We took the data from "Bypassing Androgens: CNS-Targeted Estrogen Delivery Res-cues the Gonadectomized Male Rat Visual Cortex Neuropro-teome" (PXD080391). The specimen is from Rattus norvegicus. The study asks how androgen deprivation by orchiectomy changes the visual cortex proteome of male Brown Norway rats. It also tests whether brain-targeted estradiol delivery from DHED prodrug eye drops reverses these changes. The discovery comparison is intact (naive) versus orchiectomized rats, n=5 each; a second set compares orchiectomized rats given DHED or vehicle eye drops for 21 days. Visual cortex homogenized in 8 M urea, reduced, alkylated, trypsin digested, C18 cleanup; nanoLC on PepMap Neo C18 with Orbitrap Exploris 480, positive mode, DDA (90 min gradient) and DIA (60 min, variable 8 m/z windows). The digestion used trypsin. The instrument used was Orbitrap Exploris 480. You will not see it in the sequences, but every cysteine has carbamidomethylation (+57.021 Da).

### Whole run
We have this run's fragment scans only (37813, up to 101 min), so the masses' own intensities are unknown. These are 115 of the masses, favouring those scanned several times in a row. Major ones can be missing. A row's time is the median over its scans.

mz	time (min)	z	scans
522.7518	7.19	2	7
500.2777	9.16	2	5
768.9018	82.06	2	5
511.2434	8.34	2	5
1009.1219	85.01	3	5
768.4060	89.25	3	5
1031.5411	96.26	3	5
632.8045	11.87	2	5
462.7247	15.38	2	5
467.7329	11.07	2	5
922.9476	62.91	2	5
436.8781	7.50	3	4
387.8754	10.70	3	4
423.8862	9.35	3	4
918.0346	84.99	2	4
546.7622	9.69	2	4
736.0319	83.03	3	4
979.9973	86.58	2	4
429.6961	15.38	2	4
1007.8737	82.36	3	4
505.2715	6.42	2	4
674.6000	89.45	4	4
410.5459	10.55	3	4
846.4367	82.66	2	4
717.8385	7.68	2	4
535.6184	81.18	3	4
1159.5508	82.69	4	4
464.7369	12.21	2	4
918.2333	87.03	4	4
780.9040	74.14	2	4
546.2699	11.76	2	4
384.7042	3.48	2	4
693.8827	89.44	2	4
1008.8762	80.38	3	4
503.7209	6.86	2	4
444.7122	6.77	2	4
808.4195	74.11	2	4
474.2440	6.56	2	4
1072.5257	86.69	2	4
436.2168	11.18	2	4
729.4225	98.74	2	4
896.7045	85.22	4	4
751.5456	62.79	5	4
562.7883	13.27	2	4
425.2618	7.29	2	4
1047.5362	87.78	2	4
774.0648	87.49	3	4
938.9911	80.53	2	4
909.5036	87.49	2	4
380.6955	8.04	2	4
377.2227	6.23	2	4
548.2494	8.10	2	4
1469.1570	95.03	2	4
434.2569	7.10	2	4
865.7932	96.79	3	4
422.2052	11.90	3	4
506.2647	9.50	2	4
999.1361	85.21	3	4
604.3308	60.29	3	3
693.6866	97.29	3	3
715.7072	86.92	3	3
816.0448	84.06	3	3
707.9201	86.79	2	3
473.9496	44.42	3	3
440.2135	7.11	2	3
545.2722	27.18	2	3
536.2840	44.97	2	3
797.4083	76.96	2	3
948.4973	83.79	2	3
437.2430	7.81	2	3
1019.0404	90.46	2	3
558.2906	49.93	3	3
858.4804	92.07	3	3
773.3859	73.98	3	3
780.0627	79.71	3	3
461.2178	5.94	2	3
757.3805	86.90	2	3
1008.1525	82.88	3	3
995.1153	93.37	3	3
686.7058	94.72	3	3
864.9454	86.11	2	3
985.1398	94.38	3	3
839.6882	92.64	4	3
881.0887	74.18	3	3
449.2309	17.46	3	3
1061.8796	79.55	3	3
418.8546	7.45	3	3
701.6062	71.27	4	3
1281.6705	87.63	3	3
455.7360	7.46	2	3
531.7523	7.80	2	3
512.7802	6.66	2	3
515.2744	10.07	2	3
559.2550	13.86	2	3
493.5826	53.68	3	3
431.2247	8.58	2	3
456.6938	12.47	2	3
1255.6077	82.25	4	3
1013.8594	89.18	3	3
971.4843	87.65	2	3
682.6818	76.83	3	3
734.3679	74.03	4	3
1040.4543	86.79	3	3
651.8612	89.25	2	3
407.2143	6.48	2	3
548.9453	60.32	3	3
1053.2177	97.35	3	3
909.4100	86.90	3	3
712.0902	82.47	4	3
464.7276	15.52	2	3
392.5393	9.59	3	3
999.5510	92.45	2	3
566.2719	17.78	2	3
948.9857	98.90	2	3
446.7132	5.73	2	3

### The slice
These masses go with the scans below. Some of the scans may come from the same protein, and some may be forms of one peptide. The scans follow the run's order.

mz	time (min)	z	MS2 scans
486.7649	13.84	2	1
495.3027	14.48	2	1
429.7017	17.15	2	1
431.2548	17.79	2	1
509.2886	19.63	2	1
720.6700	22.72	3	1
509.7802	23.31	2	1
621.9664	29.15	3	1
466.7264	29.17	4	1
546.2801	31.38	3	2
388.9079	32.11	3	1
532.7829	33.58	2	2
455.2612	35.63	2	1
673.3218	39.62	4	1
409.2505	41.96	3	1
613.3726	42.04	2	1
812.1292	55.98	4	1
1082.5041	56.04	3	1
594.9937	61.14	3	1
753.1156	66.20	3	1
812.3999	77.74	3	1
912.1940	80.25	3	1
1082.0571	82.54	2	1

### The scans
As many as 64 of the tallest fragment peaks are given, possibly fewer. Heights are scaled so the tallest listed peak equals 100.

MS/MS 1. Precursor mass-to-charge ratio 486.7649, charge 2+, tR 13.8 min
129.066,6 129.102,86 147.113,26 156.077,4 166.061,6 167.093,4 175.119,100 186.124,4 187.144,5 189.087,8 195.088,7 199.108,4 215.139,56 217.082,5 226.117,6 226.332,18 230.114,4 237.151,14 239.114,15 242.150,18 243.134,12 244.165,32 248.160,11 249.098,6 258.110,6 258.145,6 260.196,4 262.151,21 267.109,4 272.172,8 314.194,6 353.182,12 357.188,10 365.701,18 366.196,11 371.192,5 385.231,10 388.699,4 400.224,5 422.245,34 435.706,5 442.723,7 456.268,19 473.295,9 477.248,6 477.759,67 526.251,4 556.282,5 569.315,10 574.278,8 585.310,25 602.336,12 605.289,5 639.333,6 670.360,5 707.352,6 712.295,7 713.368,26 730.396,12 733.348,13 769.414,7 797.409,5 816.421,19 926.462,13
Peaks accounted for: 175.119 (y(1) +R), 473.295 (y(4) +AAR), 237.151 (y(4)++), 602.336 (y(5) +E), 730.396 (y(6) +Q), 365.701 (y(6)++), 422.245 (y(7)++ +L), 243.134 (b(2) +EL), 371.192 (b(3) +Q), 314.194 (y(2)-NH3), 385.231 (y(3)-NH3), 456.268 (y(4)-NH3), 585.310 (y(5)-NH3), 713.368 (y(6)-NH3), 357.188 (y(6)-NH3++), 353.182 (b(3)-H2O), 215.139 (a(2)), 477.759 (p-H2O++), 230.114 (int(QE-CO)), 242.150 (int(LQ)), 258.110 (int(QE))
Top hit: ELQEAARR
Estimated confidence: 0.99
Protein: Drebrin-like protein (Dbnl, Q9JHL4)

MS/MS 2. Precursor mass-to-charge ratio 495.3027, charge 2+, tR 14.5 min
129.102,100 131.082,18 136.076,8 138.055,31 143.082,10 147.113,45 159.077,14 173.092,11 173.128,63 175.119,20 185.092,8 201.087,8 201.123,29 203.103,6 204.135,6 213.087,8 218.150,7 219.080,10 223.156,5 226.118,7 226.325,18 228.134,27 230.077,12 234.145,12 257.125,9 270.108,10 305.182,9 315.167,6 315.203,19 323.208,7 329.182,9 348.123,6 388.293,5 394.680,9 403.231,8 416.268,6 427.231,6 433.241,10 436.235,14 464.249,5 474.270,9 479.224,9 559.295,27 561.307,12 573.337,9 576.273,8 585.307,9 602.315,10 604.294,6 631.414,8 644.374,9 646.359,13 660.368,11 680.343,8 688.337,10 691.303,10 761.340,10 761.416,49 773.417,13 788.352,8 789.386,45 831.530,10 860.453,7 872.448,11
Peaks accounted for: 147.113 (y(1) +K), 388.293 (y(3) +IK), 631.414 (y(5) +KD), 831.530 (y(7) +SI), 416.268 (y(7)++), 159.077 (b(2) +SA), 602.315 (b(6)), 129.102 (y(1)-H2O), 131.082 (a(2))
Top hit: SASIKDIKK
Estimated confidence: 0.90
Protein: DnaJ homolog subfamily B member 11 (Dnajb11, Q6TUG0)
Probably co-isolated: VQTVQQASK (2+, m/z 494.77): 228.134 (b(2)), 234.145 (y(2)), 305.182 (y(3)), 329.182 (b(3)), 433.241 (y(4)), 660.368 (y(6)), 761.416 (y(7))

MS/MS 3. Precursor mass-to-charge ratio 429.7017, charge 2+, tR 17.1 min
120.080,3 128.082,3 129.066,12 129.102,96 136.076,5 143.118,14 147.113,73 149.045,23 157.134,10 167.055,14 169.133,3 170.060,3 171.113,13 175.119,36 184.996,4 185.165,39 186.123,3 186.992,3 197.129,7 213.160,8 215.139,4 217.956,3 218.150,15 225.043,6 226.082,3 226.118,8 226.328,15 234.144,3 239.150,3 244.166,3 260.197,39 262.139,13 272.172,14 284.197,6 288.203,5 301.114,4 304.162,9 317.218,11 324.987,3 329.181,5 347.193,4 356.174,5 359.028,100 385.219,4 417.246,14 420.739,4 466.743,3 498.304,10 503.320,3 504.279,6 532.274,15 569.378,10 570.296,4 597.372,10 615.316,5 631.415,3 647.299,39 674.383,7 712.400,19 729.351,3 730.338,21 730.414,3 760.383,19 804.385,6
Peaks accounted for: 147.113 (y(1) +K), 244.166 (y(2) +P), 615.316 (y(5) +QQD), 730.338 (y(6) +D), 129.102 (y(1)-H2O), 226.082 (b(2)-H2O)
Top hit: QDQQDPK
Estimated confidence: 0.90
Protein: a variant or close relative of Protein PRRC2A (Prrc2a, Q6MG48)

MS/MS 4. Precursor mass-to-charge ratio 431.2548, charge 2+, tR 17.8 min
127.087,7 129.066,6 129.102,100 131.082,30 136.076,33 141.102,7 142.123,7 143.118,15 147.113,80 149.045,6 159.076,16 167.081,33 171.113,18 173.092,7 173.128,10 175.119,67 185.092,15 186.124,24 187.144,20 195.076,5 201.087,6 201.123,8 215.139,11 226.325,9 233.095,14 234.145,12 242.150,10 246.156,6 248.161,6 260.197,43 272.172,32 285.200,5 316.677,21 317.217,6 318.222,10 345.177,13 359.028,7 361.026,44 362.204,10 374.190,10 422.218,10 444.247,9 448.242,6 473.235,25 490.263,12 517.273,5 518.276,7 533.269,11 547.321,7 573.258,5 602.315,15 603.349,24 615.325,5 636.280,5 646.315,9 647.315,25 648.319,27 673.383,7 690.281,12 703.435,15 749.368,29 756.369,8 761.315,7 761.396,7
Relative to scan 2, this peptide measures about 128.10 Da lighter. Shared peaks include scan 2's b(2), b(6) and y(1). Shifted by that mass: that scan's y(3) to 260.197 (y(2) here), y(7) to 703.435 (y(6) here).
Peaks accounted for: 147.113 (y(1) +K), 260.197 (y(2) +I), 703.435 (y(6)), 159.076 (b(2) +SA), 602.315 (b(6)), 129.102 (y(1)-H2O), 131.082 (a(2))
Top hit: SASIKDIK
Estimated confidence: 0.70
Alternatives: SASGSVILK (0.15)
More than one peptide fits the precursor and some of the fragments.
Protein: DnaJ homolog subfamily B member 11 (Dnajb11, Q6TUG0), if the peptide is right

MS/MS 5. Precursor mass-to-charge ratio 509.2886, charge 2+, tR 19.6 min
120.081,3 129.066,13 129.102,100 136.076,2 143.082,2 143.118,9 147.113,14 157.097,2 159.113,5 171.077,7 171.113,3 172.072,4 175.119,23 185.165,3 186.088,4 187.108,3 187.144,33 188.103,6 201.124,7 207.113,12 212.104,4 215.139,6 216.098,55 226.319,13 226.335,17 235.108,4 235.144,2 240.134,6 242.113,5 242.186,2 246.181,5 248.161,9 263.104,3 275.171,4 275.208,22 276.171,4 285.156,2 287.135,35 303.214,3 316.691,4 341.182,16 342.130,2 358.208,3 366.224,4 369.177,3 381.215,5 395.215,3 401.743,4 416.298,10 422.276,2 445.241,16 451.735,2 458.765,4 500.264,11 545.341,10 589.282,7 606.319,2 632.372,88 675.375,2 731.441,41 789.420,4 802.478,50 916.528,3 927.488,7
Peaks accounted for: 175.119 (y(1) +R), 303.214 (y(2) +K), 416.298 (y(3) +I), 545.341 (y(4) +E), 632.372 (y(5) +S), 316.691 (y(5)++), 731.441 (y(6) +V), 366.224 (y(6)++), 802.478 (y(7) +A), 401.743 (y(7)++), 916.528 (y(8) +N), 458.765 (y(8)++), 216.098 (b(2) +TN), 287.135 (b(3) +A), 369.177 (b(4)-NH3), 188.103 (a(2)), 143.118 (int(AV-CO)), 159.113 (int(VS-CO)), 171.113 (int(AV)), 186.088 (int(NA)), 187.108 (int(VS)), 242.186 (int(IK)), 285.156 (int(NAV))
Top hit: TNAVSEIKR
Estimated confidence: 0.99
Protein: Drebrin-like protein (Dbnl, Q9JHL4)

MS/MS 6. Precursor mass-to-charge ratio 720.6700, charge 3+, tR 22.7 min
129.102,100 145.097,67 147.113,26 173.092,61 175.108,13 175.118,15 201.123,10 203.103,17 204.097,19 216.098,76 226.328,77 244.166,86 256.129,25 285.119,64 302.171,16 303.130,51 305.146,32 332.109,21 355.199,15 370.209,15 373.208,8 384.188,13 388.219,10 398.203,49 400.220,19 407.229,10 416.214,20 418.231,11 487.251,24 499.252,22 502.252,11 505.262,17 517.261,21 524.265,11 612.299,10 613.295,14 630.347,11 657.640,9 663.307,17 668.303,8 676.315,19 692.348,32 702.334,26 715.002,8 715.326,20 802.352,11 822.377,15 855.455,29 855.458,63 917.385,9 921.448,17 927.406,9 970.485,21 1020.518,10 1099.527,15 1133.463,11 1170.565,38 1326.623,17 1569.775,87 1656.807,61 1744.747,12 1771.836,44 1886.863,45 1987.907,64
Peaks accounted for: none
Top hit: no peptide assigned

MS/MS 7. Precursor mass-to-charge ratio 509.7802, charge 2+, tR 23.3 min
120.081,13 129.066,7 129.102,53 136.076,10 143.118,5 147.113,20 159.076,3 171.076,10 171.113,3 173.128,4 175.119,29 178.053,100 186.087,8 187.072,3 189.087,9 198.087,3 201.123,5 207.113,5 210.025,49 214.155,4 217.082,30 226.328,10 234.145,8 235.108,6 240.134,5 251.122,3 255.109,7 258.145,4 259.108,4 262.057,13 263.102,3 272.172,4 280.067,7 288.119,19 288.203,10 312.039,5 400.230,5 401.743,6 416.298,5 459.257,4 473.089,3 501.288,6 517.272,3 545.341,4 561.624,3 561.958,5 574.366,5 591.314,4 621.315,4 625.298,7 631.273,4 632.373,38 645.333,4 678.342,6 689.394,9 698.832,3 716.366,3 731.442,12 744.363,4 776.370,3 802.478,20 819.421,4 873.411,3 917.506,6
Relative to scan 5, this peptide measures about 0.98 Da heavier. Shared peaks include scan 5's y(1), y(3), y(4), y(5), y(6), y(7) and y(7)++. Moved by the same mass, divided by the ion's charge: scan 5's b(2) to 217.082, b(3) to 288.119, y(8) to 917.506, y(8)++ to 459.257.
Peaks accounted for: 175.119 (y(1) +R), 416.298 (y(3) +IK), 545.341 (y(4) +E), 632.373 (y(5) +S), 731.442 (y(6) +V), 802.478 (y(7) +A), 401.743 (y(7)++), 917.506 (y(8) +N[+0.9840]), 459.257 (y(8)++), 217.082 (b(2) +TN[+0.9840]), 288.119 (b(3) +A), 189.087 (a(2)), 240.134 (int(AVS-H2O)), 258.145 (int(AVS))
Top hit: TN[+0.9840]AVSEIKR
Estimated confidence: 0.98
Protein: Drebrin-like protein (Dbnl, Q9JHL4)

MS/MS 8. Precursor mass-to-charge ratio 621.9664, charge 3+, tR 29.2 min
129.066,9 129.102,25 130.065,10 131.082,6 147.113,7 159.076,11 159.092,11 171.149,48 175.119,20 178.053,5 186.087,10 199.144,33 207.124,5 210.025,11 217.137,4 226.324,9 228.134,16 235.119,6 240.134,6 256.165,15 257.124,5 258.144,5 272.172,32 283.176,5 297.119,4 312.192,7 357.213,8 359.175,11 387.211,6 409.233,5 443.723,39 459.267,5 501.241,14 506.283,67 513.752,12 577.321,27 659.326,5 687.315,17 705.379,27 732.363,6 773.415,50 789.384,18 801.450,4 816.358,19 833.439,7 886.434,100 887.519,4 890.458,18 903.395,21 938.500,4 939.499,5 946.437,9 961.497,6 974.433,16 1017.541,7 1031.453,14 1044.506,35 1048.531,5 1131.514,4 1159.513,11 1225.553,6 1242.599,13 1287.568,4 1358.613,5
Peaks accounted for: 175.119 (y(1) +R), 272.172 (y(2) +P), 409.233 (y(3) +H), 506.283 (y(4) +P), 577.321 (y(5) +A), 705.379 (y(6) +Q), 833.439 (y(7) +Q), 890.458 (y(8) +G), 961.497 (y(9) +A), 1048.531 (y(10) +S), 501.241 (b(4)), 687.315 (b(5) +W), 816.358 (b(6) +E), 903.395 (b(7) +S), 974.433 (b(8) +A), 1031.453 (b(9) +G), 1159.513 (b(10) +Q), 1287.568 (b(11) +Q), 1358.613 (b(12) +A), 659.326 (a(5)), 946.437 (a(8)), 1131.514 (a(10)), 257.124 (int(AGQ)), 159.092 (imm W)
Top hit: SRQEWESAGQQAPHPR
Estimated confidence: 0.99
Protein: Drebrin-like protein (Dbnl, Q9JHL4)
Probably co-isolated: GGIMLPEKSQGK (2+, m/z 622.84): 147.113 (y(1)), 228.134 (b(3)), 359.175 (b(4)), 773.415 (y(7)), 1017.541 (y(9))

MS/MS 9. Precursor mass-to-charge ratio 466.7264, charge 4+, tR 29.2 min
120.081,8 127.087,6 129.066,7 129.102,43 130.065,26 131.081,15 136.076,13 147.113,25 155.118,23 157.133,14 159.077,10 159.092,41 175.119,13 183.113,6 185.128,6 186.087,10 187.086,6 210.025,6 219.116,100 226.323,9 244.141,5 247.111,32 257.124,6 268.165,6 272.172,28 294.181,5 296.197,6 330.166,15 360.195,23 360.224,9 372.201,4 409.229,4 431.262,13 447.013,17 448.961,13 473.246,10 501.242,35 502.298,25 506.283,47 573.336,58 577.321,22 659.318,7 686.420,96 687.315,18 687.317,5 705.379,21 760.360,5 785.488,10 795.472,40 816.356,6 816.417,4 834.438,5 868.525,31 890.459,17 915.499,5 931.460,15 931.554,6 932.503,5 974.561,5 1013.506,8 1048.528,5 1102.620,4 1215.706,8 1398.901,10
Same neutral mass as scan 8, in a different charge state and at about the same time. Shared peaks include that scan's y(1), y(2), y(3), y(4), y(5), y(6), y(8) and y(10).
Peaks accounted for: 175.119 (y(1) +R), 272.172 (y(2) +P), 409.229 (y(3) +H), 506.283 (y(4) +P), 577.321 (y(5) +A), 705.379 (y(6) +Q), 890.459 (y(8) +GQ), 1048.528 (y(10) +SA), 244.141 (b(2) +SR), 372.201 (b(3) +Q), 501.242 (b(4) +E), 687.317 (b(5) +W), 816.356 (b(6) +E), 816.417 (y(7)-NH3), 473.246 (a(4)), 257.124 (int(AGQ)), 159.092 (imm W)
Top hit: SRQEWESAGQQAPHPR
Estimated confidence: 0.99
Protein: Drebrin-like protein (Dbnl, Q9JHL4)
Probably co-isolated: M[+15.9949]VLAAAGGVK (2+, m/z 466.77): 147.113 (y(1)), 247.111 (b(2)), 360.195 (b(3)), 360.224 (y(4)), 431.262 (y(5)), 502.298 (y(6)), 573.336 (y(7)), 686.420 (y(8)), 785.488 (y(9))

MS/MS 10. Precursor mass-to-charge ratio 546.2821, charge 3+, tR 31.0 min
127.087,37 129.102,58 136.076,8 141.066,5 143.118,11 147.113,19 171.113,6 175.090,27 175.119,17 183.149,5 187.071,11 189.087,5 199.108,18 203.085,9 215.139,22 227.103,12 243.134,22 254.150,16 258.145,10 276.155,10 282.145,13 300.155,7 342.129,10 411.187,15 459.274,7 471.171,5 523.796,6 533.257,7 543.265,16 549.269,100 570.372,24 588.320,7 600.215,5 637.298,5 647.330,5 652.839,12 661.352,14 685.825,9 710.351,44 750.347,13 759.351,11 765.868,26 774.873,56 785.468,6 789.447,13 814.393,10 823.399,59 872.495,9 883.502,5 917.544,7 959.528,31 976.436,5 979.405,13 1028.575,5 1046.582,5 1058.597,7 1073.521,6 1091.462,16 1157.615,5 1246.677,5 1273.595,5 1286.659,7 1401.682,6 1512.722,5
Peaks accounted for: 175.119 (y(1) +R), 570.372 (y(5)), 785.468 (y(7) +SQ), 872.495 (y(8) +S), 959.528 (y(9) +S), 1058.597 (y(10) +V), 1246.677 (y(12) +TS), 203.085 (b(2) +AM), 175.090 (a(2))
Top hit: AMSTTSVSSSQPGKLR
Estimated confidence: 0.99
Protein: Drebrin-like protein (Dbnl, Q9JHL4)

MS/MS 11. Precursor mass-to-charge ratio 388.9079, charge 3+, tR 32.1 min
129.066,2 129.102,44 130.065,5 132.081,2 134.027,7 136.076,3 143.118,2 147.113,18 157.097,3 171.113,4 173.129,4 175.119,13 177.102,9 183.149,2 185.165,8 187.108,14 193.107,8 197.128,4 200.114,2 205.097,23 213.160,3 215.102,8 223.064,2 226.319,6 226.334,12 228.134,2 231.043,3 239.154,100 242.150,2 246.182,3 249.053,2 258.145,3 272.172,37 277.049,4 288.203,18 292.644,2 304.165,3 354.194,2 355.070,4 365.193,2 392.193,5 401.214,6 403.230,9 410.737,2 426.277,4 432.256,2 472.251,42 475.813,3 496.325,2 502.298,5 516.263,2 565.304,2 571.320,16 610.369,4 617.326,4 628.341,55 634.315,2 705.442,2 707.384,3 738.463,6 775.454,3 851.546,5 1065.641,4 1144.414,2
Peaks accounted for: 147.113 (y(1) +K), 246.182 (y(2) +V), 496.325 (y(4) +HL), 610.369 (y(5) +N), 738.463 (y(6) +K), 851.546 (y(7) +L), 426.277 (y(7)++), 475.813 (y(8)++ +V), 1065.641 (y(9) +D), 215.102 (b(2) +VD), 129.102 (y(1)-H2O), 187.108 (a(2))
Top hit: VDVLKNHLVK
Estimated confidence: 0.90
Protein: Serine/threonine-protein phosphatase 2B catalytic subunit beta isoform (Ppp3cb, P20651)

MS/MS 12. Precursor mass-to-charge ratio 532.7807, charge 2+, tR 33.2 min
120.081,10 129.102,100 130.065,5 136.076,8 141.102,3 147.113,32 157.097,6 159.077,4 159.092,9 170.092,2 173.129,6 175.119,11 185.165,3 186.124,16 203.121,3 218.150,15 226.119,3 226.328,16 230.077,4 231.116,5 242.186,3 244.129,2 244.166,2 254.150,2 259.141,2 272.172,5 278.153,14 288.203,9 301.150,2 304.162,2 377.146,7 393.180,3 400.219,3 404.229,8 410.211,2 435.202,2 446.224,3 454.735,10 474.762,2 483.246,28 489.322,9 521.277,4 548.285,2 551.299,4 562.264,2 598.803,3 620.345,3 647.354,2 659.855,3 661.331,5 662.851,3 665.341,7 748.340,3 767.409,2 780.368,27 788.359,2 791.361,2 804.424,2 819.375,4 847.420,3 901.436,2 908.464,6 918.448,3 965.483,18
Peaks accounted for: 147.113 (y(1) +K), 218.150 (y(2) +A), 404.229 (y(3) +W), 551.299 (y(4) +F), 665.341 (y(5) +N), 780.368 (y(6) +D), 908.464 (y(7) +K), 454.735 (y(7)++), 965.483 (y(8) +G), 483.246 (y(8)++), 157.097 (b(2) +VG), 400.219 (b(4) +KD), 661.331 (b(6) +NF), 918.448 (b(8) +WA), 446.224 (y(7)-NH3++), 129.102 (a(2)), 186.124 (int(GK)), 230.077 (int(DN)), 244.129 (int(KD)), 301.150 (int(GKD)), 377.146 (int(DNF)), 120.081 (imm F), 159.092 (imm W)
Top hit: VGKDNFWAK
Estimated confidence: 0.99
Protein: Drebrin-like protein (Dbnl, Q9JHL4)

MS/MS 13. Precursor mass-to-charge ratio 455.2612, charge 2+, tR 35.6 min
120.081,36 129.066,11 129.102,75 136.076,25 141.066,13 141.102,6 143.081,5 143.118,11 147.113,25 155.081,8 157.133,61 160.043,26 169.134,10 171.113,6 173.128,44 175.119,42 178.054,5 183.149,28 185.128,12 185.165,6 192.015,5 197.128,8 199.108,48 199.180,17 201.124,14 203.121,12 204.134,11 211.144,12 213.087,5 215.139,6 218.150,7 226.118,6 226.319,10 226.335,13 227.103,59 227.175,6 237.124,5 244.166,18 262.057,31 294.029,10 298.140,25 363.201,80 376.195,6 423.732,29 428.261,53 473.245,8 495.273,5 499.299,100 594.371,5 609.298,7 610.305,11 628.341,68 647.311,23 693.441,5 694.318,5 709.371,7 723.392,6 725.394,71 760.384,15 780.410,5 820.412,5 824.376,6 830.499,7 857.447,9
Peaks accounted for: 175.119 (y(1) +R), 428.261 (y(4) +PVG), 499.299 (y(5) +A), 628.341 (y(6) +E), 725.394 (y(7) +P), 363.201 (y(7)++), 185.128 (b(2) +AI), 157.133 (a(2)), 298.140 (int(PEA))
Top hit: AIPEAPVGR
Estimated confidence: 0.99
Protein: Immunoglobulin superfamily member 8 (Igsf8, A0A8I6ANQ3)

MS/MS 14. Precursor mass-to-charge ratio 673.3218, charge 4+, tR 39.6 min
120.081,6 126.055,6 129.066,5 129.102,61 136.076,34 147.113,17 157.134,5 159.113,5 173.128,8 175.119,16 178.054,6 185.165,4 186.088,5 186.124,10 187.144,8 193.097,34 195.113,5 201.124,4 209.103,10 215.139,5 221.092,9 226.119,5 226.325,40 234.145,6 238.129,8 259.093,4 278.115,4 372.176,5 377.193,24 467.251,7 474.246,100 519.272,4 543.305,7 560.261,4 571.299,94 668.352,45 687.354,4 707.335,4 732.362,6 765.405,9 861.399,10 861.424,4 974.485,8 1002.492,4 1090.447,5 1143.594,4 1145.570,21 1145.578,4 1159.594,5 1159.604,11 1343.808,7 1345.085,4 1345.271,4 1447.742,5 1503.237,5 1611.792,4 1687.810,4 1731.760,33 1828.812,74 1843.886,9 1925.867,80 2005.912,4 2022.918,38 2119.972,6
Peaks accounted for: 175.119 (y(1) +R), 519.272 (y(4) +CLA), 560.261 (y(9)++), 1731.760 (y(14)), 1828.812 (y(15) +P), 1925.867 (y(16) +P), 2022.918 (y(17) +P), 2119.972 (y(18) +P), 707.335 (y(18)+++), 209.103 (b(2) +AH), 377.193 (b(4) +PA), 474.246 (b(5) +P), 571.299 (b(6) +P), 668.352 (b(7) +P), 765.405 (b(8) +P), 543.305 (a(6)), 195.113 (int(PP)), 226.119 (int(PQ)), 259.093 (int(EE))
Top hit: AHPAPPPPPPPQEEEEERGECLAR
Estimated confidence: 0.99
Protein: Amyloid-beta A4 precursor protein-binding family A member 1 (Apba1, O35430)

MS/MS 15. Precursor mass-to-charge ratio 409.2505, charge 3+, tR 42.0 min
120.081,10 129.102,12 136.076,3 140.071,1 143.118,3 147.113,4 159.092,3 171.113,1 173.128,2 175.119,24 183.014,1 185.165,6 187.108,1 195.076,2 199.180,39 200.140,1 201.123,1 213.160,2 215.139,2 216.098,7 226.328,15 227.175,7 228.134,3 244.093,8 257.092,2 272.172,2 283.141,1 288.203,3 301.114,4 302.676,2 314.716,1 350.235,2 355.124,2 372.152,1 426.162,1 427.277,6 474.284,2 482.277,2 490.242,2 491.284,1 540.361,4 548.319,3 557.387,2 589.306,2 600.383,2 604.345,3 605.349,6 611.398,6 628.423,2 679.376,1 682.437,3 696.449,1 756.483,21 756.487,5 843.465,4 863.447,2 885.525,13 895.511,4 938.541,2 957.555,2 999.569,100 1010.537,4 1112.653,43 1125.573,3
Peaks accounted for: 175.119 (y(1) +R), 557.387 (y(4) +ILR), 628.423 (y(5) +A), 314.716 (y(5)++), 350.235 (y(6)++ +A), 756.483 (y(7) +G), 885.525 (y(8) +E), 999.569 (y(9) +N), 1112.653 (y(10) +I), 227.175 (b(2) +II), 427.277 (y(3)-NH3), 540.361 (y(4)-NH3), 611.398 (y(5)-NH3), 682.437 (y(6)-NH3), 491.284 (y(9)-H2O++), 548.319 (y(10)-NH3++), 199.180 (a(2)), 200.140 (int(IN-CO)), 216.098 (int(NE-CO)), 228.134 (int(IN)), 244.093 (int(NE)), 301.114 (int(NEG)), 372.152 (int(NEGA))
Top hit: IINEGAAILRR
Estimated confidence: 0.99
Protein: Serine/threonine-protein phosphatase 2B catalytic subunit beta isoform (Ppp3cb, P20651)

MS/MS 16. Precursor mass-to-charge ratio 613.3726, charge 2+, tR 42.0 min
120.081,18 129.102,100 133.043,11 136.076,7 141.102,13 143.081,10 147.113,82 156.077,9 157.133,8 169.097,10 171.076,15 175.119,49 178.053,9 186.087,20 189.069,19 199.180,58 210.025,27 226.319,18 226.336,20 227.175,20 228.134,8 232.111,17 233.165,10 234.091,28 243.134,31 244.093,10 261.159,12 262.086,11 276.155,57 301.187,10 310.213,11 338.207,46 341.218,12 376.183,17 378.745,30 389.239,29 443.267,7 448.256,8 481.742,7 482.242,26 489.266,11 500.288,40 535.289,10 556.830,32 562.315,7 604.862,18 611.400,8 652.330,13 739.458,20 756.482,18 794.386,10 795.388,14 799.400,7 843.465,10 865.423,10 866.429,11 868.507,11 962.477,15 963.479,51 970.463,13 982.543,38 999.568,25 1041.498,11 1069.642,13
The same neutral mass as scan 15, in a different charge state and at about the same time. The peaks in common include scan 15's b(2), y(1), y(7) and y(9).
Peaks accounted for: 175.119 (y(1) +R), 756.482 (y(7)), 378.745 (y(7)++), 443.267 (y(8)++ +E), 999.568 (y(9) +N), 500.288 (y(9)++), 556.830 (y(10)++ +I), 227.175 (b(2) +II), 341.218 (b(3) +N), 611.400 (y(5)-NH3), 739.458 (y(7)-NH3), 868.507 (y(8)-NH3), 982.543 (y(9)-NH3), 652.330 (b(7)-NH3), 199.180 (a(2)), 604.862 (p-NH3++)
Top hit: IINEGAAILRR
Estimated confidence: 0.99
Protein: Serine/threonine-protein phosphatase 2B catalytic subunit beta isoform (Ppp3cb, P20651)
Probably co-isolated: NAAGNFYINDK (2+, m/z 613.79): 147.113 (y(1)), 186.087 (b(2)), 376.183 (y(3)), 489.266 (y(4)), 799.400 (y(6)), 970.463 (y(8)), 1041.498 (y(9))

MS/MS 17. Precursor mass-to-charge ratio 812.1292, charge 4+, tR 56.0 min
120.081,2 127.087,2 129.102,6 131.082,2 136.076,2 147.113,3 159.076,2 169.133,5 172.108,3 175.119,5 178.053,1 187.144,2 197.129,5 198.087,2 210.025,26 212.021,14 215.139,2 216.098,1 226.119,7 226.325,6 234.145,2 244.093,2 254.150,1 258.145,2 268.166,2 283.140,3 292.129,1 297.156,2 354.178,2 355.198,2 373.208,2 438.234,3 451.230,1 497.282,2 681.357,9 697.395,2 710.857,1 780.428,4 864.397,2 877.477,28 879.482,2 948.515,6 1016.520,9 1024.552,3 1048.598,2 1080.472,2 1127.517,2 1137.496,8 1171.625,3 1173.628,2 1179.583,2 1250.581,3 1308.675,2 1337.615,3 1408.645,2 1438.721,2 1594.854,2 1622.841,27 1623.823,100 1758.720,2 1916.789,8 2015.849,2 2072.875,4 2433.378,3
Peaks accounted for: 147.113 (y(1) +K), 438.234 (y(3) +YQ), 681.357 (y(6) +GSV), 780.428 (y(7) +V), 877.477 (y(8) +P), 948.515 (y(9) +A), 1173.628 (y(11) +PQ), 159.076 (b(2) +AS), 216.098 (b(3) +G), 1916.789 (b(17)), 2015.849 (b(18) +V), 2072.875 (b(19) +G), 129.102 (y(1)-H2O), 258.145 (y(2)-NH3), 198.087 (b(3)-H2O), 131.082 (a(2)), 254.150 (int(VGP)), 268.166 (int(APV)), 283.140 (int(GPQ)), 297.156 (int(PQA)), 354.178 (int(GPQA)), 120.081 (imm F), 136.076 (imm Y)
Top hit: ASGANYSFHKESSCFQDVGPQAPVGSVYQK
Estimated confidence: 0.90
Protein: Drebrin-like protein (Dbnl, Q9JHL4)

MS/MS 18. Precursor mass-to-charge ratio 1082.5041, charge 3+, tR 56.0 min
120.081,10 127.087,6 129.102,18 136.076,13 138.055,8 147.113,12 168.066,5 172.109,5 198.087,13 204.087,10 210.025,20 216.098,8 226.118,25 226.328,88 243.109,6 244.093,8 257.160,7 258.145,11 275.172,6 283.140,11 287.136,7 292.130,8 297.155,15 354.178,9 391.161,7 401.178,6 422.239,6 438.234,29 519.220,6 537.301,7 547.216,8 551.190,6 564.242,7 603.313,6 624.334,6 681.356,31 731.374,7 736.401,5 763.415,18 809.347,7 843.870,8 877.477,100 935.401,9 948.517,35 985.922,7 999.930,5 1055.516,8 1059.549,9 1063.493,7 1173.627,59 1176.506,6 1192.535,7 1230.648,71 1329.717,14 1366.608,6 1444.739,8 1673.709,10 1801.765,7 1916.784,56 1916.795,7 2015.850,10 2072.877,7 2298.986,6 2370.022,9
The same neutral mass as scan 17, in a different charge state and at about the same time. The peaks in common include that scan's b(18), b(19), y(1), y(3), y(6), y(8), y(9) and y(11).
Peaks accounted for: 147.113 (y(1) +K), 275.172 (y(2) +Q), 438.234 (y(3) +Y), 537.301 (y(4) +V), 624.334 (y(5) +S), 681.356 (y(6) +G), 877.477 (y(8) +PV), 948.517 (y(9) +A), 1173.627 (y(11) +PQ), 1230.648 (y(12) +G), 1329.717 (y(13) +V), 1444.739 (y(14) +D), 216.098 (b(3) +ASG), 287.136 (b(4) +A), 401.178 (b(5) +N), 564.242 (b(6) +Y), 935.401 (b(9) +SFH), 1063.493 (b(10) +K), 1192.535 (b(11) +E), 1366.608 (b(13) +SS), 1673.709 (b(15) +CF), 1801.765 (b(16) +Q), 1916.784 (b(17) +D), 2015.850 (b(18) +V), 2072.877 (b(19) +G), 129.102 (y(1)-H2O), 257.160 (y(2)-H2O), 258.145 (y(2)-NH3), 1059.549 (y(10)-NH3), 198.087 (b(3)-H2O), 547.216 (b(6)-NH3), 1176.506 (b(22)-NH3++), 226.118 (int(PQ)), 243.109 (int(GAN)), 244.093 (int(QD)), 283.140 (int(GPQ)), 292.130 (int(YQ)), 297.155 (int(PQA)), 354.178 (int(GPQA)), 391.161 (int(FQD)), 551.190 (int(CFQD)), 603.313 (int(PVGSVY)), 120.081 (imm F), 136.076 (imm Y)
Top hit: ASGANYSFHKESSCFQDVGPQAPVGSVYQK
Estimated confidence: 0.99
Protein: Drebrin-like protein (Dbnl, Q9JHL4)

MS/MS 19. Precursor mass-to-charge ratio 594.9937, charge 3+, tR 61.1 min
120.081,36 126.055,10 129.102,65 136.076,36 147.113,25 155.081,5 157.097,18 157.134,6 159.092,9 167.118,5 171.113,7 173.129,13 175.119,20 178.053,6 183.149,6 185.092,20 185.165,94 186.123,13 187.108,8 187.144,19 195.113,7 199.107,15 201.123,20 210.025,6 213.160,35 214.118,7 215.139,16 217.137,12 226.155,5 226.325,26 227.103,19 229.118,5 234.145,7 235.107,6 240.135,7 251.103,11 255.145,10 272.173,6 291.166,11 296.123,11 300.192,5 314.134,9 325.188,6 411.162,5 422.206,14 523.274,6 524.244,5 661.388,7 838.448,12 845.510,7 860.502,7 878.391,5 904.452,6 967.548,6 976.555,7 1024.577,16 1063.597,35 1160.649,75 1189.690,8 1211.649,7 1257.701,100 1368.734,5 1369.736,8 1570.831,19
Peaks accounted for: 147.113 (y(1) +K), 234.145 (y(2) +S), 291.166 (y(3) +G), 422.206 (y(4) +M), 838.448 (y(8)), 1063.597 (y(10) +PK), 1160.649 (y(11) +P), 1257.701 (y(12) +P), 1570.831 (y(15) +SPE), 213.160 (b(2) +LV), 300.192 (b(3) +S), 129.102 (y(1)-H2O), 1368.734 (y(13)-H2O), 185.165 (a(2)), 157.097 (int(SP-CO)), 167.118 (int(PP-CO)), 185.092 (int(SP)), 186.123 (int(KG)), 187.108 (int(VS)), 195.113 (int(PP)), 199.107 (int(PE-CO)), 226.155 (int(PK)), 227.103 (int(PE)), 296.123 (int(SPE-H2O)), 314.134 (int(SPE)), 120.081 (imm F), 1369.736 (y(13)-H2O isotope)
Top hit: LVSPEPPPKGFLVMGSK
Estimated confidence: 0.90
Protein: Band 4.1-like protein 1 (Epb41l1, Q9WTP0)

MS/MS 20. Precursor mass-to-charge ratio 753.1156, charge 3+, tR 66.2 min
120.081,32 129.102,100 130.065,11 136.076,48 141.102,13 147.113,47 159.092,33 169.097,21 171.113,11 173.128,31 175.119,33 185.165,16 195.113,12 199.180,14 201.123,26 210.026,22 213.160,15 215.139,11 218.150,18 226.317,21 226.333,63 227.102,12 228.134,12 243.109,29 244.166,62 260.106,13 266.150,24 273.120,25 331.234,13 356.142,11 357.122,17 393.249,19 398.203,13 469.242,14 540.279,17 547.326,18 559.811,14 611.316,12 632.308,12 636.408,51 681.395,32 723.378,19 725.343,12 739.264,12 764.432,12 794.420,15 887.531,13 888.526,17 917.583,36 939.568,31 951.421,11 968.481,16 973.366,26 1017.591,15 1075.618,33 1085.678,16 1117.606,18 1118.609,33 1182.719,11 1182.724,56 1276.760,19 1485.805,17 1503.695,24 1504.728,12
Peaks accounted for: 147.113 (y(1) +K), 244.166 (y(2) +P), 636.408 (y(6)), 917.583 (y(9) +PAL), 1085.678 (y(11) +PA), 1182.724 (y(12) +P), 681.395 (b(7)), 1075.618 (b(11)), 129.102 (y(1)-H2O), 266.150 (int(APP)), 393.249 (int(PPVV)), 547.326 (int(PPAPAL))
Top hit: LKAEPAAPPVTPPAPALPPVVPK
Estimated confidence: 0.90
Protein: Protein PRRC2A (Prrc2a, Q6MG48)

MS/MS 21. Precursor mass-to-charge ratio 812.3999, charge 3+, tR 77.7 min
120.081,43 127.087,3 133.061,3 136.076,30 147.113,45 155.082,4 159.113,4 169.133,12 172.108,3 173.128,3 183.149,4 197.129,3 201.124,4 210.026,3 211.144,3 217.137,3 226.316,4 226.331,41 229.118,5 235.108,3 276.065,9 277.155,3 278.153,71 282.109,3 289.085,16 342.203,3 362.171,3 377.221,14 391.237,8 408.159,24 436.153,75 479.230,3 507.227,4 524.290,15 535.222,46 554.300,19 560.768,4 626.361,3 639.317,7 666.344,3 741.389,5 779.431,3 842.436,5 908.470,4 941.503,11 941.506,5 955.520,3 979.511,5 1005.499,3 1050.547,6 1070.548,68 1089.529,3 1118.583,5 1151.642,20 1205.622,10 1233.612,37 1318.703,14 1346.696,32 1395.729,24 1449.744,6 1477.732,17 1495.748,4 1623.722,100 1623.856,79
Peaks accounted for: 147.113 (y(1) +K), 666.344 (y(6)), 779.431 (y(7) +L), 908.470 (y(8) +E), 979.511 (y(9) +A), 1050.547 (y(10) +A), 201.124 (y(2)-NH3), 172.108 (a(2)), 120.081 (imm F)
Top hit: QAADQMKNQEQLAAELAEFTAK
Estimated confidence: 0.90
Protein: a variant or close relative of Ezrin (Ezr, P31977)

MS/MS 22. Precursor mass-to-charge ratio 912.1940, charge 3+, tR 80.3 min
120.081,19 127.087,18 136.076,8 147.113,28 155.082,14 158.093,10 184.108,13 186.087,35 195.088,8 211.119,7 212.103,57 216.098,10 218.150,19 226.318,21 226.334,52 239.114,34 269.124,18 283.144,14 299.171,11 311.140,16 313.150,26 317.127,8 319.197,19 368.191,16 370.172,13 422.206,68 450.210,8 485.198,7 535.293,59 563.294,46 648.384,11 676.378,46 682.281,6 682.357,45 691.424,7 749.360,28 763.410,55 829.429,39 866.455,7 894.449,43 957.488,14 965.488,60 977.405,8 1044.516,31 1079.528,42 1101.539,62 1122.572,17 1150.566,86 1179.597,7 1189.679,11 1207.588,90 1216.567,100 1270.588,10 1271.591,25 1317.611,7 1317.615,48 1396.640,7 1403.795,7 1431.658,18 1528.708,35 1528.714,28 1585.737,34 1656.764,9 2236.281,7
Peaks accounted for: 691.424 (y(6)), 1189.679 (y(11)), 1403.795 (y(13) +TL), 2236.281 (y(22)), 186.087 (b(2) +NA), 299.171 (b(3) +I), 368.191 (b(4)-H2O), 158.093 (a(2))
Top hit: NAISLPVIGGPQALTLPTTQAPPKPPR
Estimated confidence: 0.60
Protein: Cdc42 effector protein 2 (Cdc42ep2, Q5PQP4), if the peptide is right

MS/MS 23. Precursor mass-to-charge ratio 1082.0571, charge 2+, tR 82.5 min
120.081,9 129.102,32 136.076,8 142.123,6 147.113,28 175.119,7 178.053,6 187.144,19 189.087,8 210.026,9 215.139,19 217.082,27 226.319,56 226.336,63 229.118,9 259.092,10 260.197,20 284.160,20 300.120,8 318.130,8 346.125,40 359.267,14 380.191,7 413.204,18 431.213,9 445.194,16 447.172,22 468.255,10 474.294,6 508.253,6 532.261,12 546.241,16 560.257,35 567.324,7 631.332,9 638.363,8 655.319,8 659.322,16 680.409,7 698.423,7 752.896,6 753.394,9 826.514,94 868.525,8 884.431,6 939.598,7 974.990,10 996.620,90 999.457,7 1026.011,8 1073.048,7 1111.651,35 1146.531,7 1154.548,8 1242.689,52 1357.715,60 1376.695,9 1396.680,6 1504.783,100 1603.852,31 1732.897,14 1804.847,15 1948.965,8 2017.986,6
Peaks accounted for: 147.113 (y(1) +K), 260.197 (y(2) +L), 359.267 (y(3) +V), 474.294 (y(4) +D), 826.514 (y(7) +PRV), 939.598 (y(8) +I), 996.620 (y(9) +G), 1111.651 (y(10) +D), 1242.689 (y(11) +M), 1357.715 (y(12) +D), 1504.783 (y(13) +F), 752.896 (y(13)++), 1603.852 (y(14) +V), 1732.897 (y(15) +E), 1948.965 (y(17) +SE), 974.990 (y(17)++), 215.139 (b(2) +LT), 431.213 (b(4) +SE), 560.257 (b(5) +E), 659.322 (b(6) +V), 1804.847 (b(16)), 129.102 (y(1)-H2O), 284.160 (b(3)-H2O), 413.204 (b(4)-H2O), 187.144 (a(2)), 532.261 (a(5)), 631.332 (a(6)), 1073.048 (p-H2O++), 189.087 (int(TS)), 217.082 (int(SE)), 229.118 (int(EV)), 259.092 (int(EE)), 300.120 (int(TSE-H2O)), 318.130 (int(TSE)), 346.125 (int(SEE)), 445.194 (int(SEEV)), 447.172 (int(TSEE)), 468.255 (int(PRVD)), 567.324 (int(PRVDV)), 680.409 (int(PRVDVL)), 120.081 (imm F), 753.394 (y(13)++ isotope)
Top hit: LTSEEVFDMDGIPRVDVLK
Estimated confidence: 0.99
Protein: Serine/threonine-protein phosphatase 2B catalytic subunit beta isoform (Ppp3cb, P20651)

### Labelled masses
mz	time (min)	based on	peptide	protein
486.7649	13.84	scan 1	ELQEAARR	Dbnl
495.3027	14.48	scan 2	SASIKDIKK	Dnajb11
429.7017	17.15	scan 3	QDQQDPK	a variant or close relative of Prrc2a
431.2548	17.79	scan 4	SASIKDIK (uncertain)	Dnajb11, if the peptide is right
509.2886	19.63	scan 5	TNAVSEIKR	Dbnl
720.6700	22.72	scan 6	unlabelled	-
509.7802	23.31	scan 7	TN[+0.9840]AVSEIKR	Dbnl
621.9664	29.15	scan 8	SRQEWESAGQQAPHPR	Dbnl
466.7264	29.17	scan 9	SRQEWESAGQQAPHPR	Dbnl
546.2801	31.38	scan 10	AMSTTSVSSSQPGKLR	Dbnl
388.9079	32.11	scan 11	VDVLKNHLVK	Ppp3cb
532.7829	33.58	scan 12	VGKDNFWAK	Dbnl
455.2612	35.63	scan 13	AIPEAPVGR	Igsf8
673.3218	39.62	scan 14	AHPAPPPPPPPQEEEEERGECLAR	Apba1
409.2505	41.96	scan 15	IINEGAAILRR	Ppp3cb
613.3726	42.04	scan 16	IINEGAAILRR	Ppp3cb
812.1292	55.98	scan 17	ASGANYSFHKESSCFQDVGPQAPVGSVYQK	Dbnl
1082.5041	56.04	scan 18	ASGANYSFHKESSCFQDVGPQAPVGSVYQK	Dbnl
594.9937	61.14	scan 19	LVSPEPPPKGFLVMGSK	Epb41l1
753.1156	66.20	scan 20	LKAEPAAPPVTPPAPALPPVVPK	Prrc2a
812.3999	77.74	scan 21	QAADQMKNQEQLAAELAEFTAK	a variant or close relative of Ezr
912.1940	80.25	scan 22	NAISLPVIGGPQALTLPTTQAPPKPPR (uncertain)	Cdc42ep2, if the peptide is right
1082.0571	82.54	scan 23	LTSEEVFDMDGIPRVDVLK	Ppp3cb

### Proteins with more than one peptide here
- Scans 1, 5, 7, 8, 9, 10, 12, 17 and 18: 6 peptides of Drebrin-like protein (Dbnl, Q9JHL4). These scans cover residues 135-182, 213-220, 251-266 and 275-290 of its 436 residues.
- Scans 3 and 20: 2 peptides of Protein PRRC2A (Prrc2a, Q6MG48) or of its close relatives.
- Scans 11, 15, 16 and 23: 3 peptides of Serine/threonine-protein phosphatase 2B catalytic subunit beta isoform (Ppp3cb, P20651). These scans cover residues 38-61 and 73-83 of its 525 residues.